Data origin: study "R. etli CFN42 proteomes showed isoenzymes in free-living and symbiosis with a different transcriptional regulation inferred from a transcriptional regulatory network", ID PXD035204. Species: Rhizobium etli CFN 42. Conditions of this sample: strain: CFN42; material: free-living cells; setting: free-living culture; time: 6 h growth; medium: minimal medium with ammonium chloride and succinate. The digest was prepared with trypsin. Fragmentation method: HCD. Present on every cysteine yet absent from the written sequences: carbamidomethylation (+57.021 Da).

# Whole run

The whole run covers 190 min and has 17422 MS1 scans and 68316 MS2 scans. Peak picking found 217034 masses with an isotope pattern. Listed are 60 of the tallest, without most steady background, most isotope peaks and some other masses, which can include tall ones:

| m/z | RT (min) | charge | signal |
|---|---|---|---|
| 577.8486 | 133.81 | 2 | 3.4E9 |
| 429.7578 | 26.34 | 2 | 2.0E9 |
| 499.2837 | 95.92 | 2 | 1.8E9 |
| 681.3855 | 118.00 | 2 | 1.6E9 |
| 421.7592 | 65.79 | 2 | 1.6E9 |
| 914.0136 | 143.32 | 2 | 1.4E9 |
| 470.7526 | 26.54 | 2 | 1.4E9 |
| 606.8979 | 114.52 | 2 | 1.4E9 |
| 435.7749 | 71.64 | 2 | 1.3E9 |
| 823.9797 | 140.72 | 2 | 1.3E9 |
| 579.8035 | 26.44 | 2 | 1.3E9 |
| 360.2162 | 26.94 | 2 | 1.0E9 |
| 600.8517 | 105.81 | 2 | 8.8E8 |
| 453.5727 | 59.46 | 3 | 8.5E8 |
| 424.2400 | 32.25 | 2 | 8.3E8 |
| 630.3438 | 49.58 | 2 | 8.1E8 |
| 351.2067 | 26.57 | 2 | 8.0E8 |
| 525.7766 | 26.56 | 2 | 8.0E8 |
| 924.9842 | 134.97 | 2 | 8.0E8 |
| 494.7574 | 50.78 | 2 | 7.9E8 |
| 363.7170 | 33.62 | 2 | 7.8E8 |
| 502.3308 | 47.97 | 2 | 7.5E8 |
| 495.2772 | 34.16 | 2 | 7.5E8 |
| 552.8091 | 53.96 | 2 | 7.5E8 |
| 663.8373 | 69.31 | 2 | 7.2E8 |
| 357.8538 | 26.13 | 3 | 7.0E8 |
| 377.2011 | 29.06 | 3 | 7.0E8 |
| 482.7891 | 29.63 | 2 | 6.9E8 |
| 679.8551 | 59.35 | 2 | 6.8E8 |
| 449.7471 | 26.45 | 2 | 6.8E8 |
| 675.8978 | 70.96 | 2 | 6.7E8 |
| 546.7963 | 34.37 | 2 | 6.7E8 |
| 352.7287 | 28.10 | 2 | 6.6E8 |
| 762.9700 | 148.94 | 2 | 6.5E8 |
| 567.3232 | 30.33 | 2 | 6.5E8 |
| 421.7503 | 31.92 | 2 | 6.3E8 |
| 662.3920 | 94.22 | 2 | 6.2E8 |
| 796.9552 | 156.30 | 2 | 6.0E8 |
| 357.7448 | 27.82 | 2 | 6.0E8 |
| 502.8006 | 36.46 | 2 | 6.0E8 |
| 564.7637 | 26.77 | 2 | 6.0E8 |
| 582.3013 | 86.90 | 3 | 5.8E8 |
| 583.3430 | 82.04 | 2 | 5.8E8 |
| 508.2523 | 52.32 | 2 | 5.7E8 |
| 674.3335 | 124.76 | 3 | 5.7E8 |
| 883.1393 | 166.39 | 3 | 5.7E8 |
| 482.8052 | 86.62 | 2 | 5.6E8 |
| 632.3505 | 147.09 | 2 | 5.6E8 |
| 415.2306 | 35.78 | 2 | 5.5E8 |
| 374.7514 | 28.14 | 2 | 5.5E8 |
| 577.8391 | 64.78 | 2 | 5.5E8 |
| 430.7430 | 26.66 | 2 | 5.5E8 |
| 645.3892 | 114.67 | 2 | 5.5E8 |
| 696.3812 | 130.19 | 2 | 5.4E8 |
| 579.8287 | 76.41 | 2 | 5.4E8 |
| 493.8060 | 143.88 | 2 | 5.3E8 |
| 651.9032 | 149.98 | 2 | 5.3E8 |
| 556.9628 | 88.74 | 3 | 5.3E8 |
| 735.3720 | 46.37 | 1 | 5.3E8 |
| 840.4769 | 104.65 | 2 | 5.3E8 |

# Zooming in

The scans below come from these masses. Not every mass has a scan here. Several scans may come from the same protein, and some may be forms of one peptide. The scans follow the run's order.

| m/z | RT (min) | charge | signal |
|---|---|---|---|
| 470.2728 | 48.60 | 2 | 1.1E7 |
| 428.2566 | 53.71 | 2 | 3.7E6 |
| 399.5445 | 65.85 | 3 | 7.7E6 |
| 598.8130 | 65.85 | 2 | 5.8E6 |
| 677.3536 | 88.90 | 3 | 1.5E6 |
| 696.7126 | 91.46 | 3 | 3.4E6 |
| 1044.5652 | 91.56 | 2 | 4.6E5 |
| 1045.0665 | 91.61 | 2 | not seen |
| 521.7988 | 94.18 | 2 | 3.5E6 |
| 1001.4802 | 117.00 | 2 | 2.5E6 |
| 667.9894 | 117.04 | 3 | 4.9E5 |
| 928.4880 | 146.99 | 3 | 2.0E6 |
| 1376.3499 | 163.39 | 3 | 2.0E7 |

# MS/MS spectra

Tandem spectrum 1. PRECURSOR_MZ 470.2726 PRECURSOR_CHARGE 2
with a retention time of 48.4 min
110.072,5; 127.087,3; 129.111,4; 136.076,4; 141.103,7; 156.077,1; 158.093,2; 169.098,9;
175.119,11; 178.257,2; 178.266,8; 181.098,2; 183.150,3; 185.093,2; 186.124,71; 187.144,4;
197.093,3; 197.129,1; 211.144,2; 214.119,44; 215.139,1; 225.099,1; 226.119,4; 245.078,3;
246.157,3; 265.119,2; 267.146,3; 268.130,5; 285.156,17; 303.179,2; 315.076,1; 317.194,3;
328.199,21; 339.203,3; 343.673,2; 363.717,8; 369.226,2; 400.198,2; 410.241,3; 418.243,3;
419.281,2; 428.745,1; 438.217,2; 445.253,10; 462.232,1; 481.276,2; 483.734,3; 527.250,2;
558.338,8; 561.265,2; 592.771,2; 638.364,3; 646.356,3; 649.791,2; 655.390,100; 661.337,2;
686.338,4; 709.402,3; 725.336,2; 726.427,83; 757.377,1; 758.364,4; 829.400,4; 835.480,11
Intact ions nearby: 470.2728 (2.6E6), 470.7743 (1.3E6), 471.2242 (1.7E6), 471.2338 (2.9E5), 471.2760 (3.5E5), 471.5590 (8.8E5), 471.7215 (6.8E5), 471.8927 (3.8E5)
Best match: NVAPLQAAR
Certainty: very strong
Fragment assignments:
110.072,5 (?); 127.087,3 (?); 129.111,4 (?); 136.076,4 (?); 141.103,7 (internal AP-CO); 156.077,1 (?); 158.093,2 (y1-NH3); 169.098,9 (internal AP);
175.119,11 (y1); 178.257,2 (?); 178.266,8 (?); 181.098,2 (?); 183.150,3 (internal PL-CO); 185.093,2 (?); 186.124,71 (a2); 187.144,4 (?);
197.093,3 (b2-NH3); 197.129,1 (?); 211.144,2 (internal PL); 214.119,44 (b2); 215.139,1 (?); 225.099,1 (?); 226.119,4 (?); 245.078,3 (?);
246.157,3 (y2); 265.119,2 (?); 267.146,3 (b3-H2O); 268.130,5 (b3-NH3); 285.156,17 (b3); 303.179,2 (?); 315.076,1 (?); 317.194,3 (y3);
328.199,21 (y6^2+); 339.203,3 (internal PLQ); 343.673,2 (?); 363.717,8 (y7^2+); 369.226,2 (?); 400.198,2 (?); 410.241,3 (internal APLQ); 418.243,3 (?);
419.281,2 (?); 428.745,1 (?); 438.217,2 (?); 445.253,10 (y4); 462.232,1 (?); 481.276,2 (internal PLQAA); 483.734,3 (?); 527.250,2 (?);
558.338,8 (y5); 561.265,2 (?); 592.771,2 (?); 638.364,3 (y6-NH3); 646.356,3 (?); 649.791,2 (?); 655.390,100 (y6); 661.337,2 (?);
686.338,4 (?); 709.402,3 (y7-NH3); 725.336,2 (?); 726.427,83 (y7); 757.377,1 (?); 758.364,4 (?); 829.400,4 (?); 835.480,11 (?)

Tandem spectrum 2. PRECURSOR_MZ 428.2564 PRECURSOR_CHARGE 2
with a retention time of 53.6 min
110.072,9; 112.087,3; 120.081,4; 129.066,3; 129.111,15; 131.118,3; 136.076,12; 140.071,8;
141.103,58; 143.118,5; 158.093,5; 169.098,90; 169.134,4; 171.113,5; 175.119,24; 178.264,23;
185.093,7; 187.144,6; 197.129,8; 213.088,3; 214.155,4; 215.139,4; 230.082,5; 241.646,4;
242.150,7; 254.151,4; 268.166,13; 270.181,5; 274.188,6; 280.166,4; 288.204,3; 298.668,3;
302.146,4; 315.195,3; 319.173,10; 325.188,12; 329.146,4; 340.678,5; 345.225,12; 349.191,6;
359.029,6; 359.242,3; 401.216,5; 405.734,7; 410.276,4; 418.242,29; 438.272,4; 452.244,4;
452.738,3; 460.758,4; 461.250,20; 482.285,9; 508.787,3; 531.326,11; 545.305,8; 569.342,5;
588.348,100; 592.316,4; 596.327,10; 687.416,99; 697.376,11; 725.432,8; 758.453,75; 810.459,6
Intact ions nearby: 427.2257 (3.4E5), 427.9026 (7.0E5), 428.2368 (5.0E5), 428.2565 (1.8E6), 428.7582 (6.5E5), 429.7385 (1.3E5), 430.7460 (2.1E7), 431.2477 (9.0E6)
Best match: PAVGIVGSR
Certainty: strong
Fragment assignments:
110.072,9 (?); 112.087,3 (immonium R-NH3); 120.081,4 (?); 129.066,3 (?); 129.111,15 (?); 131.118,3 (?); 136.076,12 (?); 140.071,8 (?);
141.103,58 (a2); 143.118,5 (internal AV-CO); 158.093,5 (y1-NH3); 169.098,90 (b2); 169.134,4 (?); 171.113,5 (internal AV); 175.119,24 (y1); 178.264,23 (?);
185.093,7 (?); 187.144,6 (?); 197.129,8 (?); 213.088,3 (?); 214.155,4 (?); 215.139,4 (?); 230.082,5 (?); 241.646,4 (?);
242.150,7 (?); 254.151,4 (?); 268.166,13 (b3); 270.181,5 (internal VGI); 274.188,6 (?); 280.166,4 (?); 288.204,3 (?); 298.668,3 (?);
302.146,4 (y3-NH3); 315.195,3 (?); 319.173,10 (y3); 325.188,12 (b4); 329.146,4 (?); 340.678,5 (?); 345.225,12 (?); 349.191,6 (?);
359.029,6 (?); 359.242,3 (?); 401.216,5 (y4-NH3); 405.734,7 (?); 410.276,4 (a5); 418.242,29 (y4); 438.272,4 (b5); 452.244,4 (?);
452.738,3 (?); 460.758,4 (?); 461.250,20 (?); 482.285,9 (?); 508.787,3 (?); 531.326,11 (y5); 545.305,8 (?); 569.342,5 (?);
588.348,100 (y6); 592.316,4 (?); 596.327,10 (?); 687.416,99 (y7); 697.376,11 (?); 725.432,8 (?); 758.453,75 (y8); 810.459,6 (?)

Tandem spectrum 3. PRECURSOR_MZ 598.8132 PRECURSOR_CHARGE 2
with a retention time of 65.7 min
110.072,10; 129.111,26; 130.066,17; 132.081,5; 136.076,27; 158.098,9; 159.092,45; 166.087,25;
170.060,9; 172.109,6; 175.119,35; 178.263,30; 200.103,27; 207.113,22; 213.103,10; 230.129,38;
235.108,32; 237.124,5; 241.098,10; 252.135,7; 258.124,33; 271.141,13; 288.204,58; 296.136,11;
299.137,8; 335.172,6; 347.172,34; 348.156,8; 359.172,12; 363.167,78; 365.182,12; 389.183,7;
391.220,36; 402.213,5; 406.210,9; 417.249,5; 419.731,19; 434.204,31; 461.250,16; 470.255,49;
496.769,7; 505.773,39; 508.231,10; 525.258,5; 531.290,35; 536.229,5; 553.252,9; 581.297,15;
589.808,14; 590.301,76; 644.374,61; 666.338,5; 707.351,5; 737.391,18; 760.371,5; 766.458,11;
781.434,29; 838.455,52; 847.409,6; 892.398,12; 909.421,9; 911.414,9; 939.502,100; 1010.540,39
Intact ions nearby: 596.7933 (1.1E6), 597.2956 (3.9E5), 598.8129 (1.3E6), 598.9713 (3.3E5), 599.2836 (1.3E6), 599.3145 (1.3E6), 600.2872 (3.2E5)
Best match: WATGHLNELR
Certainty: very strong
Fragment assignments:
110.072,10 (immonium H); 129.111,26 (?); 130.066,17 (?); 132.081,5 (?); 136.076,27 (?); 158.098,9 (?); 159.092,45 (immonium W); 166.087,25 (?);
170.060,9 (?); 172.109,6 (?); 175.119,35 (y1); 178.263,30 (?); 200.103,27 (?); 207.113,22 (?); 213.103,10 (?); 230.129,38 (a2);
235.108,32 (?); 237.124,5 (?); 241.098,10 (?); 252.135,7 (?); 258.124,33 (b2); 271.141,13 (?); 288.204,58 (y2); 296.136,11 (internal TGH);
299.137,8 (?); 335.172,6 (?); 347.172,34 (?); 348.156,8 (?); 359.172,12 (b3); 363.167,78 (?); 365.182,12 (?); 389.183,7 (?);
391.220,36 (y6^2+); 402.213,5 (?); 406.210,9 (?); 417.249,5 (y3); 419.731,19 (y7^2+); 434.204,31 (?); 461.250,16 (y8-H2O^2+); 470.255,49 (y8^2+);
496.769,7 (y9-H2O^2+); 505.773,39 (y9^2+); 508.231,10 (?); 525.258,5 (a5); 531.290,35 (y4); 536.229,5 (?); 553.252,9 (b5); 581.297,15 (?);
589.808,14 (parent-H2O^2+); 590.301,76 (parent-NH3^2+); 644.374,61 (y5); 666.338,5 (b6); 707.351,5 (?); 737.391,18 (?); 760.371,5 (?); 766.458,11 (?);
781.434,29 (y6); 838.455,52 (y7); 847.409,6 (?); 892.398,12 (b8-NH3); 909.421,9 (b8); 911.414,9 (?); 939.502,100 (y8); 1010.540,39 (y9)

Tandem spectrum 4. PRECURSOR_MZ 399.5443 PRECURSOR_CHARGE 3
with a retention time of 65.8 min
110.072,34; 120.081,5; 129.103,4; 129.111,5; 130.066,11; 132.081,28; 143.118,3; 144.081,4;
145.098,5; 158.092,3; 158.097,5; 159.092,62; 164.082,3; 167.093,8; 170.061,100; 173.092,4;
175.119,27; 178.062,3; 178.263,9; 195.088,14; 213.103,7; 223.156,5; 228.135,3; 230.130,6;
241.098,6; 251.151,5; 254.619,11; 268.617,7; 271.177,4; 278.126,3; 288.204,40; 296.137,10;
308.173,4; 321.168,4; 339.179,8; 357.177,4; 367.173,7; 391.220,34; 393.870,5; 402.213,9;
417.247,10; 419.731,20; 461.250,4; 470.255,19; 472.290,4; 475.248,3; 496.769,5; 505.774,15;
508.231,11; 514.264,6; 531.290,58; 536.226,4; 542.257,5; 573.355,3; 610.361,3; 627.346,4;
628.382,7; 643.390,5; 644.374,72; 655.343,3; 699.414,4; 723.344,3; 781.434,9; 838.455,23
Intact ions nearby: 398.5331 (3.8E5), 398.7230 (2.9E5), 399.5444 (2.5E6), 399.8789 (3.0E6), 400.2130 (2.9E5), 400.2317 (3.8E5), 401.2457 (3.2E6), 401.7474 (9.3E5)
The same neutral mass as scan 3, in a different charge state and at about the same time. Recurring here: that scan's y4, y5, y6, y6^2+, y7, y7^2+, y8^2+ and y9^2+.
Best match: WATGHLNELR
Certainty: very strong
Fragment assignments:
110.072,34 (immonium H); 120.081,5 (?); 129.103,4 (?); 129.111,5 (?); 130.066,11 (?); 132.081,28 (?); 143.118,3 (?); 144.081,4 (?);
145.098,5 (internal AT-CO); 158.092,3 (y1-NH3); 158.097,5 (?); 159.092,62 (immonium W); 164.082,3 (?); 167.093,8 (internal GH-CO); 170.061,100 (?); 173.092,4 (internal AT);
175.119,27 (y1); 178.062,3 (?); 178.263,9 (?); 195.088,14 (internal GH); 213.103,7 (?); 223.156,5 (internal HL-CO); 228.135,3 (internal LN); 230.130,6 (a2);
241.098,6 (?); 251.151,5 (internal HL); 254.619,11 (?); 268.617,7 (?); 271.177,4 (y2-NH3); 278.126,3 (internal TGH-H2O); 288.204,40 (y2); 296.137,10 (internal TGH);
308.173,4 (internal GHL); 321.168,4 (?); 339.179,8 (?); 357.177,4 (internal LNE); 367.173,7 (internal ATGH); 391.220,34 (y6^2+); 393.870,5 (parent-NH3^3+); 402.213,9 (?);
417.247,10 (y3); 419.731,20 (y7^2+); 461.250,4 (y8-H2O^2+); 470.255,19 (y8^2+); 472.290,4 (?); 475.248,3 (?); 496.769,5 (y9-H2O^2+); 505.774,15 (y9^2+);
508.231,11 (?); 514.264,6 (y4-NH3); 531.290,58 (y4); 536.226,4 (?); 542.257,5 (?); 573.355,3 (?); 610.361,3 (?); 627.346,4 (y5-NH3);
628.382,7 (?); 643.390,5 (?); 644.374,72 (y5); 655.343,3 (?); 699.414,4 (?); 723.344,3 (?); 781.434,9 (y6); 838.455,23 (y7)

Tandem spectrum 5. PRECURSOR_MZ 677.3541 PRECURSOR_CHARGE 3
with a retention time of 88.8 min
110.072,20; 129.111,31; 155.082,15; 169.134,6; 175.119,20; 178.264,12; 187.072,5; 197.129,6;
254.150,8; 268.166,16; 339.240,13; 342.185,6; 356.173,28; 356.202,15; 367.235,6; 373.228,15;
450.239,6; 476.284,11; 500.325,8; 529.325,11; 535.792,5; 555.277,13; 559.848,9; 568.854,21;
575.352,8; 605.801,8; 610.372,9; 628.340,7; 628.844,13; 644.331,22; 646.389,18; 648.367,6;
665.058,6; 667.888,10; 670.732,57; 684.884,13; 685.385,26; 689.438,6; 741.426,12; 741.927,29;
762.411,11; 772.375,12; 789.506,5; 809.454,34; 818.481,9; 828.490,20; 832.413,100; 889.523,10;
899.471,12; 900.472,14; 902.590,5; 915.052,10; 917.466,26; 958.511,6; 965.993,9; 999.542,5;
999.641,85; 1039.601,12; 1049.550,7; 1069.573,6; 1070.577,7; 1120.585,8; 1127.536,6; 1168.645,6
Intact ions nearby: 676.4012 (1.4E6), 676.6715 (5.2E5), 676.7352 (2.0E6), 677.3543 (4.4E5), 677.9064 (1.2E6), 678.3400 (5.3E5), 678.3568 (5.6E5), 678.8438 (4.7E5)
Best match: VPGLPQLDQQDREELHR
Certainty: strong
Fragment assignments:
110.072,20 (immonium H); 129.111,31 (?); 155.082,15 (?); 169.134,6 (a2); 175.119,20 (y1); 178.264,12 (?); 187.072,5 (?); 197.129,6 (b2);
254.150,8 (b3); 268.166,16 (internal PGL); 339.240,13 (a4); 342.185,6 (?); 356.173,28 (?); 356.202,15 (?); 367.235,6 (b4); 373.228,15 (?);
450.239,6 (?); 476.284,11 (?); 500.325,8 (?); 529.325,11 (?); 535.792,5 (?); 555.277,13 (?); 559.848,9 (?); 568.854,21 (?);
575.352,8 (?); 605.801,8 (y9^2+); 610.372,9 (?); 628.340,7 (?); 628.844,13 (?); 644.331,22 (y16^3+); 646.389,18 (?); 648.367,6 (?);
665.058,6 (?); 667.888,10 (?); 670.732,57 (?); 684.884,13 (?); 685.385,26 (?); 689.438,6 (?); 741.426,12 (?); 741.927,29 (?);
762.411,11 (?); 772.375,12 (?); 789.506,5 (?); 809.454,34 (?); 818.481,9 (?); 828.490,20 (?); 832.413,100 (y13^2+); 889.523,10 (?);
899.471,12 (?); 900.472,14 (?); 902.590,5 (?); 915.052,10 (?); 917.466,26 (y15^2+); 958.511,6 (?); 965.993,9 (y16^2+); 999.542,5 (?);
999.641,85 (?); 1039.601,12 (?); 1049.550,7 (?); 1069.573,6 (?); 1070.577,7 (?); 1120.585,8 (?); 1127.536,6 (?); 1168.645,6 (?)

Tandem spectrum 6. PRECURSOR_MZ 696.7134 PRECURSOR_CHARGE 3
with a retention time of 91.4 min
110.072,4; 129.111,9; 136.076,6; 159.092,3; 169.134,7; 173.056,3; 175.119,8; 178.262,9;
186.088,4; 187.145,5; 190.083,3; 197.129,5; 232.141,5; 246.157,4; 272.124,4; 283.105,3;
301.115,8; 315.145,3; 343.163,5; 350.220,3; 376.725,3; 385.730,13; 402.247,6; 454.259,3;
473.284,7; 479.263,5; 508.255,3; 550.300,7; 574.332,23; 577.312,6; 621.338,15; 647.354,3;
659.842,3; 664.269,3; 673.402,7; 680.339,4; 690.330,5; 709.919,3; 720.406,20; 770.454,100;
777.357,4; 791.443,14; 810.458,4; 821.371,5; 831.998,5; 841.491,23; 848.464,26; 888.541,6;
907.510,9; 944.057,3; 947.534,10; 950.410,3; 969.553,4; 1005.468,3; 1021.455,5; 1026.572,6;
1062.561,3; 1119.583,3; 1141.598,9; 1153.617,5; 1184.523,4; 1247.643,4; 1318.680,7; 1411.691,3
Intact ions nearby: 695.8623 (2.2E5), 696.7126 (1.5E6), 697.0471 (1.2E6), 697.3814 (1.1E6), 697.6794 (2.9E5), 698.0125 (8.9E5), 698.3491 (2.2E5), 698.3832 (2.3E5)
Best match: IVHEAAVAGVDGQAPVTAAVGR
Certainty: very strong
Fragment assignments:
110.072,4 (immonium H); 129.111,9 (?); 136.076,6 (?); 159.092,3 (?); 169.134,7 (internal PV-CO); 173.056,3 (internal DG); 175.119,8 (y1); 178.262,9 (?);
186.088,4 (internal GQ); 187.145,5 (?); 190.083,3 (?); 197.129,5 (internal PV); 232.141,5 (y2); 246.157,4 (?); 272.124,4 (internal EAA); 283.105,3 (?);
301.115,8 (internal DGQ); 315.145,3 (?); 343.163,5 (internal AGVD); 350.220,3 (b3); 376.725,3 (y8-H2O^2+); 385.730,13 (y8^2+); 402.247,6 (y4); 454.259,3 (?);
473.284,7 (y5); 479.263,5 (b4); 508.255,3 (?); 550.300,7 (b5); 574.332,23 (y6); 577.312,6 (?); 621.338,15 (b6); 647.354,3 (?);
659.842,3 (b14^2+); 664.269,3 (?); 673.402,7 (y7); 680.339,4 (?); 690.330,5 (?); 709.919,3 (?); 720.406,20 (b7); 770.454,100 (y8);
777.357,4 (?); 791.443,14 (b8); 810.458,4 (?); 821.371,5 (?); 831.998,5 (?); 841.491,23 (y9); 848.464,26 (b9); 888.541,6 (?);
907.510,9 (?); 944.057,3 (?); 947.534,10 (b10); 950.410,3 (?); 969.553,4 (y10); 1005.468,3 (?); 1021.455,5 (?); 1026.572,6 (y11);
1062.561,3 (b11); 1119.583,3 (b12); 1141.598,9 (y12); 1153.617,5 (?); 1184.523,4 (?); 1247.643,4 (b13); 1318.680,7 (b14); 1411.691,3 (?)

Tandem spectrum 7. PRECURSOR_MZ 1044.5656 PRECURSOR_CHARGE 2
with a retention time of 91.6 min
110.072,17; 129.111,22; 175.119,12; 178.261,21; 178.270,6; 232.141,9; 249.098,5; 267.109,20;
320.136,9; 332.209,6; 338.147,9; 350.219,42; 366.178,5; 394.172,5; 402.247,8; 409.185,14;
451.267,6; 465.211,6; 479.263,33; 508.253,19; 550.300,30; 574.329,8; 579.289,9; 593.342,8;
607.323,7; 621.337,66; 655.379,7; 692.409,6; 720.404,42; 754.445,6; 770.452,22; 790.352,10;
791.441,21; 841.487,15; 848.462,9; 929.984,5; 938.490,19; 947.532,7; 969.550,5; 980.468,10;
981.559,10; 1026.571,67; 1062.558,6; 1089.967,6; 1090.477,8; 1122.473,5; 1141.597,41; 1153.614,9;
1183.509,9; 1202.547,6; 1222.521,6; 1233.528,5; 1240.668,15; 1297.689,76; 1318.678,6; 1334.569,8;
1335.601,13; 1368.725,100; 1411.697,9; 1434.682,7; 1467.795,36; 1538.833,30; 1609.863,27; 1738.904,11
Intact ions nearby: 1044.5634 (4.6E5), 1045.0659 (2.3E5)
Same neutral mass as scan 6, in a different charge state and at about the same time. Shared peaks include that scan's y2, y4, y6, y8, y9, y10, y11 and y12.
Best match: IVHEAAVAGVDGQAPVTAAVGR
Certainty: very strong
Fragment assignments:
110.072,17 (immonium H); 129.111,22 (?); 175.119,12 (y1); 178.261,21 (?); 178.270,6 (?); 232.141,9 (y2); 249.098,5 (internal HE-H2O); 267.109,20 (internal HE);
320.136,9 (internal HEA-H2O); 332.209,6 (b3-H2O); 338.147,9 (internal HEA); 350.219,42 (b3); 366.178,5 (internal VHE); 394.172,5 (?); 402.247,8 (y4); 409.185,14 (internal HEAA);
451.267,6 (a4); 465.211,6 (?); 479.263,33 (b4); 508.253,19 (?); 550.300,30 (b5); 574.329,8 (y6); 579.289,9 (?); 593.342,8 (a6);
607.323,7 (?); 621.337,66 (b6); 655.379,7 (?); 692.409,6 (a7); 720.404,42 (b7); 754.445,6 (?); 770.452,22 (y8); 790.352,10 (?);
791.441,21 (b8); 841.487,15 (y9); 848.462,9 (b9); 929.984,5 (y20-NH3^2+); 938.490,19 (y20^2+); 947.532,7 (b10); 969.550,5 (y10); 980.468,10 (?);
981.559,10 (?); 1026.571,67 (y11); 1062.558,6 (b11); 1089.967,6 (?); 1090.477,8 (?); 1122.473,5 (?); 1141.597,41 (y12); 1153.614,9 (?);
1183.509,9 (?); 1202.547,6 (?); 1222.521,6 (?); 1233.528,5 (?); 1240.668,15 (y13); 1297.689,76 (y14); 1318.678,6 (b14); 1334.569,8 (?);
1335.601,13 (?); 1368.725,100 (y15); 1411.697,9 (?); 1434.682,7 (?); 1467.795,36 (y16); 1538.833,30 (y17); 1609.863,27 (y18); 1738.904,11 (y19)

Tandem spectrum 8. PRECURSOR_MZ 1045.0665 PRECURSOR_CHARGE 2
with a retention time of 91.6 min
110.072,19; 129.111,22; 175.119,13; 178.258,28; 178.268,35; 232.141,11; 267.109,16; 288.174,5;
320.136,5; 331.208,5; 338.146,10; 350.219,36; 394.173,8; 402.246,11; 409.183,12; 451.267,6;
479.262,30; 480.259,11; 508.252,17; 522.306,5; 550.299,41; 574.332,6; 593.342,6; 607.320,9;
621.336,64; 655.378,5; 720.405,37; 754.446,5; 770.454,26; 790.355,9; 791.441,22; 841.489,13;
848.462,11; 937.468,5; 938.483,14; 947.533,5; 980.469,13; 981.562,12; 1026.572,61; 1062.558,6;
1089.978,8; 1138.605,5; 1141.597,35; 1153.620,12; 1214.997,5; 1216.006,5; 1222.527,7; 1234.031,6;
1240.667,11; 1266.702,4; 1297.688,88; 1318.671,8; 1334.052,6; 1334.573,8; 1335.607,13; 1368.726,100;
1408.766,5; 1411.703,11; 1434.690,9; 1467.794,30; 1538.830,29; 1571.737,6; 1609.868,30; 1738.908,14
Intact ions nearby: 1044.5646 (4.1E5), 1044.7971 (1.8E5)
Best match: IVHEAAVAGVDGQAPVTAAVGR at M+1
Certainty: very strong
Fragment assignments:
110.072,19 (immonium H); 129.111,22 (?); 175.119,13 (y1); 178.258,28 (?); 178.268,35 (?); 232.141,11 (y2); 267.109,16 (internal HE); 288.174,5 (?);
320.136,5 (internal HEA-H2O); 331.208,5 (y3); 338.146,10 (internal HEA); 350.219,36 (b3); 394.173,8 (?); 402.246,11 (y4); 409.183,12 (internal HEAA); 451.267,6 (a4);
479.262,30 (b4); 480.259,11 (?); 508.252,17 (?); 522.306,5 (a5); 550.299,41 (b5); 574.332,6 (y6); 593.342,6 (a6); 607.320,9 (?);
621.336,64 (b6); 655.378,5 (?); 720.405,37 (b7); 754.446,5 (?); 770.454,26 (y8); 790.355,9 (?); 791.441,22 (b8); 841.489,13 (y9);
848.462,11 (b9); 937.468,5 (?); 938.483,14 (y20^2+); 947.533,5 (b10); 980.469,13 (?); 981.562,12 (?); 1026.572,61 (y11); 1062.558,6 (b11);
1089.978,8 (?); 1138.605,5 (?); 1141.597,35 (y12); 1153.620,12 (?); 1214.997,5 (?); 1216.006,5 (?); 1222.527,7 (?); 1234.031,6 (?);
1240.667,11 (y13); 1266.702,4 (?); 1297.688,88 (y14); 1318.671,8 (b14); 1334.052,6 (?); 1334.573,8 (?); 1335.607,13 (?); 1368.726,100 (y15);
1408.766,5 (?); 1411.703,11 (?); 1434.690,9 (?); 1467.794,30 (y16); 1538.830,29 (y17); 1571.737,6 (?); 1609.868,30 (y18); 1738.908,14 (y19)

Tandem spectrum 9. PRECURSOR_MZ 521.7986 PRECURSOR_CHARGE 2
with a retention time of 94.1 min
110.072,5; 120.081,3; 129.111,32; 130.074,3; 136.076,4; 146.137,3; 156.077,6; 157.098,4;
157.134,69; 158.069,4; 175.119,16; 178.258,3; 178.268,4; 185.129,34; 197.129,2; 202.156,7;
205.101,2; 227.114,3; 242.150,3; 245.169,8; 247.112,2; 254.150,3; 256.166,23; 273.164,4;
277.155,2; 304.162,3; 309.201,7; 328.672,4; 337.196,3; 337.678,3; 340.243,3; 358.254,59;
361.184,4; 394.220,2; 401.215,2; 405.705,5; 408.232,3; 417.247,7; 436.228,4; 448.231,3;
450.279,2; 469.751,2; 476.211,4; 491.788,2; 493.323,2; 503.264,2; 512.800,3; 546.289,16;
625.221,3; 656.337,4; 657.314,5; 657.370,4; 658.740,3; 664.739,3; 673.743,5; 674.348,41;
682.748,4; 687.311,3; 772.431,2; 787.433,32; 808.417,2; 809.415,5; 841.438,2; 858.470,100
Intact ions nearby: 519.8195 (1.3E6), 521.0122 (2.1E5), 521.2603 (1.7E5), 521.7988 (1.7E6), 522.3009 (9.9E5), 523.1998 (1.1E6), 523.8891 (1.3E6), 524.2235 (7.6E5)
Best match: AIALQELER
Certainty: very strong
Fragment assignments:
110.072,5 (?); 120.081,3 (?); 129.111,32 (?); 130.074,3 (?); 136.076,4 (?); 146.137,3 (?); 156.077,6 (?); 157.098,4 (?);
157.134,69 (a2); 158.069,4 (?); 175.119,16 (y1); 178.258,3 (?); 178.268,4 (?); 185.129,34 (b2); 197.129,2 (?); 202.156,7 (?);
205.101,2 (?); 227.114,3 (?); 242.150,3 (internal LQ); 245.169,8 (?); 247.112,2 (?); 254.150,3 (?); 256.166,23 (b3); 273.164,4 (?);
277.155,2 (?); 304.162,3 (y2); 309.201,7 (?); 328.672,4 (y5-H2O^2+); 337.196,3 (?); 337.678,3 (y5^2+); 340.243,3 (?); 358.254,59 (?);
361.184,4 (?); 394.220,2 (y6^2+); 401.215,2 (?); 405.705,5 (?); 408.232,3 (?); 417.247,7 (y3); 436.228,4 (?); 448.231,3 (?);
450.279,2 (?); 469.751,2 (?); 476.211,4 (?); 491.788,2 (?); 493.323,2 (?); 503.264,2 (?); 512.800,3 (?); 546.289,16 (y4);
625.221,3 (?); 656.337,4 (y5-H2O); 657.314,5 (?); 657.370,4 (?); 658.740,3 (?); 664.739,3 (?); 673.743,5 (?); 674.348,41 (y5);
682.748,4 (?); 687.311,3 (?); 772.431,2 (?); 787.433,32 (y6); 808.417,2 (?); 809.415,5 (?); 841.438,2 (y7-NH3); 858.470,100 (y7)

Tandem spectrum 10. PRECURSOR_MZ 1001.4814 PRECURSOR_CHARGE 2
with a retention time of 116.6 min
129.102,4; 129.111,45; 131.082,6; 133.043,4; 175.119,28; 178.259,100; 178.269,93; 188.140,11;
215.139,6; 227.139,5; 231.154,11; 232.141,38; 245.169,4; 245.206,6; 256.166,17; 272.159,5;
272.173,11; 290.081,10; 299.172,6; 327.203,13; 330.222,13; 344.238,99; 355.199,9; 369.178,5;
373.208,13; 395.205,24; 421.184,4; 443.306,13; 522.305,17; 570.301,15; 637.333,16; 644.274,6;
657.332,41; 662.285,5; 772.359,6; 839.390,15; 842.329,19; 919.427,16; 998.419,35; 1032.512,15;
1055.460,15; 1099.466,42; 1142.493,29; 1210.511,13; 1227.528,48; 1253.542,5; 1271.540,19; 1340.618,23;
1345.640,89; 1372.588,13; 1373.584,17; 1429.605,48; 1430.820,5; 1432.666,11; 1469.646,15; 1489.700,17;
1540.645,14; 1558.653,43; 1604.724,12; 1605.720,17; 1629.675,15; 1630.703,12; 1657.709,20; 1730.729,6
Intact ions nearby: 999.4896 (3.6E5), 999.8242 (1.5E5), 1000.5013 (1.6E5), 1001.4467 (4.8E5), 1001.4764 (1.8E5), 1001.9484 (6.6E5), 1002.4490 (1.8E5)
Best match: GVVAADGSPSEIFDSPSNPR
Certainty: very strong
Fragment assignments:
129.102,4 (a2); 129.111,45 (?); 131.082,6 (?); 133.043,4 (?); 175.119,28 (y1); 178.259,100 (?); 178.269,93 (?); 188.140,11 (?);
215.139,6 (?); 227.139,5 (?); 231.154,11 (?); 232.141,38 (?); 245.169,4 (?); 245.206,6 (?); 256.166,17 (b3); 272.159,5 (?);
272.173,11 (y2); 290.081,10 (?); 299.172,6 (?); 327.203,13 (b4); 330.222,13 (?); 344.238,99 (?); 355.199,9 (?); 369.178,5 (?);
373.208,13 (?); 395.205,24 (?); 421.184,4 (?); 443.306,13 (?); 522.305,17 (?); 570.301,15 (y5); 637.333,16 (?); 644.274,6 (?);
657.332,41 (?); 662.285,5 (?); 772.359,6 (y7); 839.390,15 (?); 842.329,19 (?); 919.427,16 (y8); 998.419,35 (?); 1032.512,15 (y9);
1055.460,15 (?); 1099.466,42 (?); 1142.493,29 (?); 1210.511,13 (?); 1227.528,48 (?); 1253.542,5 (?); 1271.540,19 (?); 1340.618,23 (?);
1345.640,89 (b14); 1372.588,13 (?); 1373.584,17 (?); 1429.605,48 (?); 1430.820,5 (?); 1432.666,11 (b15); 1469.646,15 (?); 1489.700,17 (y14);
1540.645,14 (?); 1558.653,43 (?); 1604.724,12 (y15); 1605.720,17 (y15 isotope); 1629.675,15 (?); 1630.703,12 (?); 1657.709,20 (?); 1730.729,6 (?)

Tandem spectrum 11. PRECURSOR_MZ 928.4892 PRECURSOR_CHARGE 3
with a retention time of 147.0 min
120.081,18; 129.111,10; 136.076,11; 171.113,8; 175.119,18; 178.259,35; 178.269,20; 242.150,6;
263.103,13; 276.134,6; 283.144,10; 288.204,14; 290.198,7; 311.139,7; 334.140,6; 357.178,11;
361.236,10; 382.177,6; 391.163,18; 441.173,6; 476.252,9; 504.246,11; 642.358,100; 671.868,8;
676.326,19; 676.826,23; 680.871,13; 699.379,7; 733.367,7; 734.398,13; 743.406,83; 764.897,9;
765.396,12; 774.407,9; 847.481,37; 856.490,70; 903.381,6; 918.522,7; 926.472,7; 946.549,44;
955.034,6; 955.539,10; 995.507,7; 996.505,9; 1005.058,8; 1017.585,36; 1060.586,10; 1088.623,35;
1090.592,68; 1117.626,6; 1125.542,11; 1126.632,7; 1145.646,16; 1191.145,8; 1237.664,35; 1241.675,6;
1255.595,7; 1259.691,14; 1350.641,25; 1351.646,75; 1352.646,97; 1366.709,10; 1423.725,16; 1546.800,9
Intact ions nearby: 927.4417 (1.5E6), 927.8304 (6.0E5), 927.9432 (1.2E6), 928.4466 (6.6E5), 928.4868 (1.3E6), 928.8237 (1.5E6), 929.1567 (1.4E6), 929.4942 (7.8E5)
Best match: VAAAGIHNIVAAGNTGEFYALTPQEIR
Certainty: very strong
Fragment assignments:
120.081,18 (immonium F); 129.111,10 (?); 136.076,11 (immonium Y); 171.113,8 (b2); 175.119,18 (y1); 178.259,35 (?); 178.269,20 (?); 242.150,6 (b3);
263.103,13 (?); 276.134,6 (?); 283.144,10 (internal FY-CO); 288.204,14 (y2); 290.198,7 (?); 311.139,7 (internal FY); 334.140,6 (internal GEF); 357.178,11 (?);
361.236,10 (?); 382.177,6 (internal FYA); 391.163,18 (?); 441.173,6 (?); 476.252,9 (?); 504.246,11 (?); 642.358,100 (y5); 671.868,8 (b15-H2O^2+);
676.326,19 (?); 676.826,23 (?); 680.871,13 (b15^2+); 699.379,7 (?); 733.367,7 (?); 734.398,13 (b8); 743.406,83 (y6); 764.897,9 (b17-H2O^2+);
765.396,12 (b17-NH3^2+); 774.407,9 (?); 847.481,37 (b9); 856.490,70 (y7); 903.381,6 (?); 918.522,7 (?); 926.472,7 (?); 946.549,44 (b10);
955.034,6 (?); 955.539,10 (?); 995.507,7 (?); 996.505,9 (?); 1005.058,8 (?); 1017.585,36 (b11); 1060.586,10 (?); 1088.623,35 (b12);
1090.592,68 (y9); 1117.626,6 (?); 1125.542,11 (?); 1126.632,7 (?); 1145.646,16 (b13); 1191.145,8 (?); 1237.664,35 (y10); 1241.675,6 (b14-H2O);
1255.595,7 (?); 1259.691,14 (b14); 1350.641,25 (?); 1351.646,75 (?); 1352.646,97 (?); 1366.709,10 (y11); 1423.725,16 (y12); 1546.800,9 (b17)

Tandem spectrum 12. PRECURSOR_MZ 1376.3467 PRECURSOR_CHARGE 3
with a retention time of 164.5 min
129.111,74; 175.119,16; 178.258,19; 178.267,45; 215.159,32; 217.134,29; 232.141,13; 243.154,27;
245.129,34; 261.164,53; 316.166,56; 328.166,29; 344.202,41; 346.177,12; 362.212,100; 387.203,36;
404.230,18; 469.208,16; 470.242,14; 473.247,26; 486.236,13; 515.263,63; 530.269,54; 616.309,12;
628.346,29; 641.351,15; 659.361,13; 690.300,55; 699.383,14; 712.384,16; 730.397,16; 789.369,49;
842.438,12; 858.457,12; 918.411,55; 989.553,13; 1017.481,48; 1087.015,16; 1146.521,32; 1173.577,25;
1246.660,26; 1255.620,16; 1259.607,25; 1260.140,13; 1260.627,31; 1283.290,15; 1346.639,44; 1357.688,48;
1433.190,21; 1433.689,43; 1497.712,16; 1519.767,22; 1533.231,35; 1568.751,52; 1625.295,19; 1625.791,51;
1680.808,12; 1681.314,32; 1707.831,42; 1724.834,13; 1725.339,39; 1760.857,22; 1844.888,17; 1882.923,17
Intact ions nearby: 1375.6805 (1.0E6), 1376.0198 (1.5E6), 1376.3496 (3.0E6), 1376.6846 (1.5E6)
Best match: unknown

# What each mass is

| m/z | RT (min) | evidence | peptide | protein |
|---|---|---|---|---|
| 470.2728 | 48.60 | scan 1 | NVAPLQAAR | thuBf |
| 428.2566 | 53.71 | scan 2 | PAVGIVGSR | - |
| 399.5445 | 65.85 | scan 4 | WATGHLNELR | thuBf |
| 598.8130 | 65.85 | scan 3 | WATGHLNELR | thuBf |
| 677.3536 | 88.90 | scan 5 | VPGLPQLDQQDREELHR | dapAf2 |
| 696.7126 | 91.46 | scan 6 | IVHEAAVAGVDGQAPVTAAVGR | dapAf2 |
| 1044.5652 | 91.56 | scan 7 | IVHEAAVAGVDGQAPVTAAVGR | dapAf2 |
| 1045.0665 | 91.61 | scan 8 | IVHEAAVAGVDGQAPVTAAVGR at M+1 | dapAf2 |
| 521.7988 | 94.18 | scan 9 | AIALQELER | Probable amino acid ABC transporter, ATP-binding protein (Q2K0L6) |
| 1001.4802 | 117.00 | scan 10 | GVVAADGSPSEIFDSPSNPR | Probable amino acid ABC transporter, ATP-binding protein (Q2K0L6) |
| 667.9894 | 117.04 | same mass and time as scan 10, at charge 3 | GVVAADGSPSEIFDSPSNPR | Probable amino acid ABC transporter, ATP-binding protein (Q2K0L6) |
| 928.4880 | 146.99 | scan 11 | VAAAGIHNIVAAGNTGEFYALTPQEIR | dapAf2 |
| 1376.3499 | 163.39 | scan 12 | unassigned | - |

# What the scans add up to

- Scans 1, 3 and 4: 2 peptides of Myo-inositol 2-dehydrogenase protein (thuBf, Q2JZ90). These scans cover residues 124-132 and 250-259 of its 345 residues.
- Scans 5, 6, 7, 8 and 11: 3 peptides of Dihydrodipicolinate synthase protein (dapAf2, Q2JZ58). These scans cover residues 39-87 and 276-292 of its 316 residues.
- Scans 9 and 10: 2 peptides of Probable amino acid ABC transporter, ATP-binding protein (RHE_PE00227, Q2K0L6). These scans cover residues 118-126 and 215-234 of its 246 residues.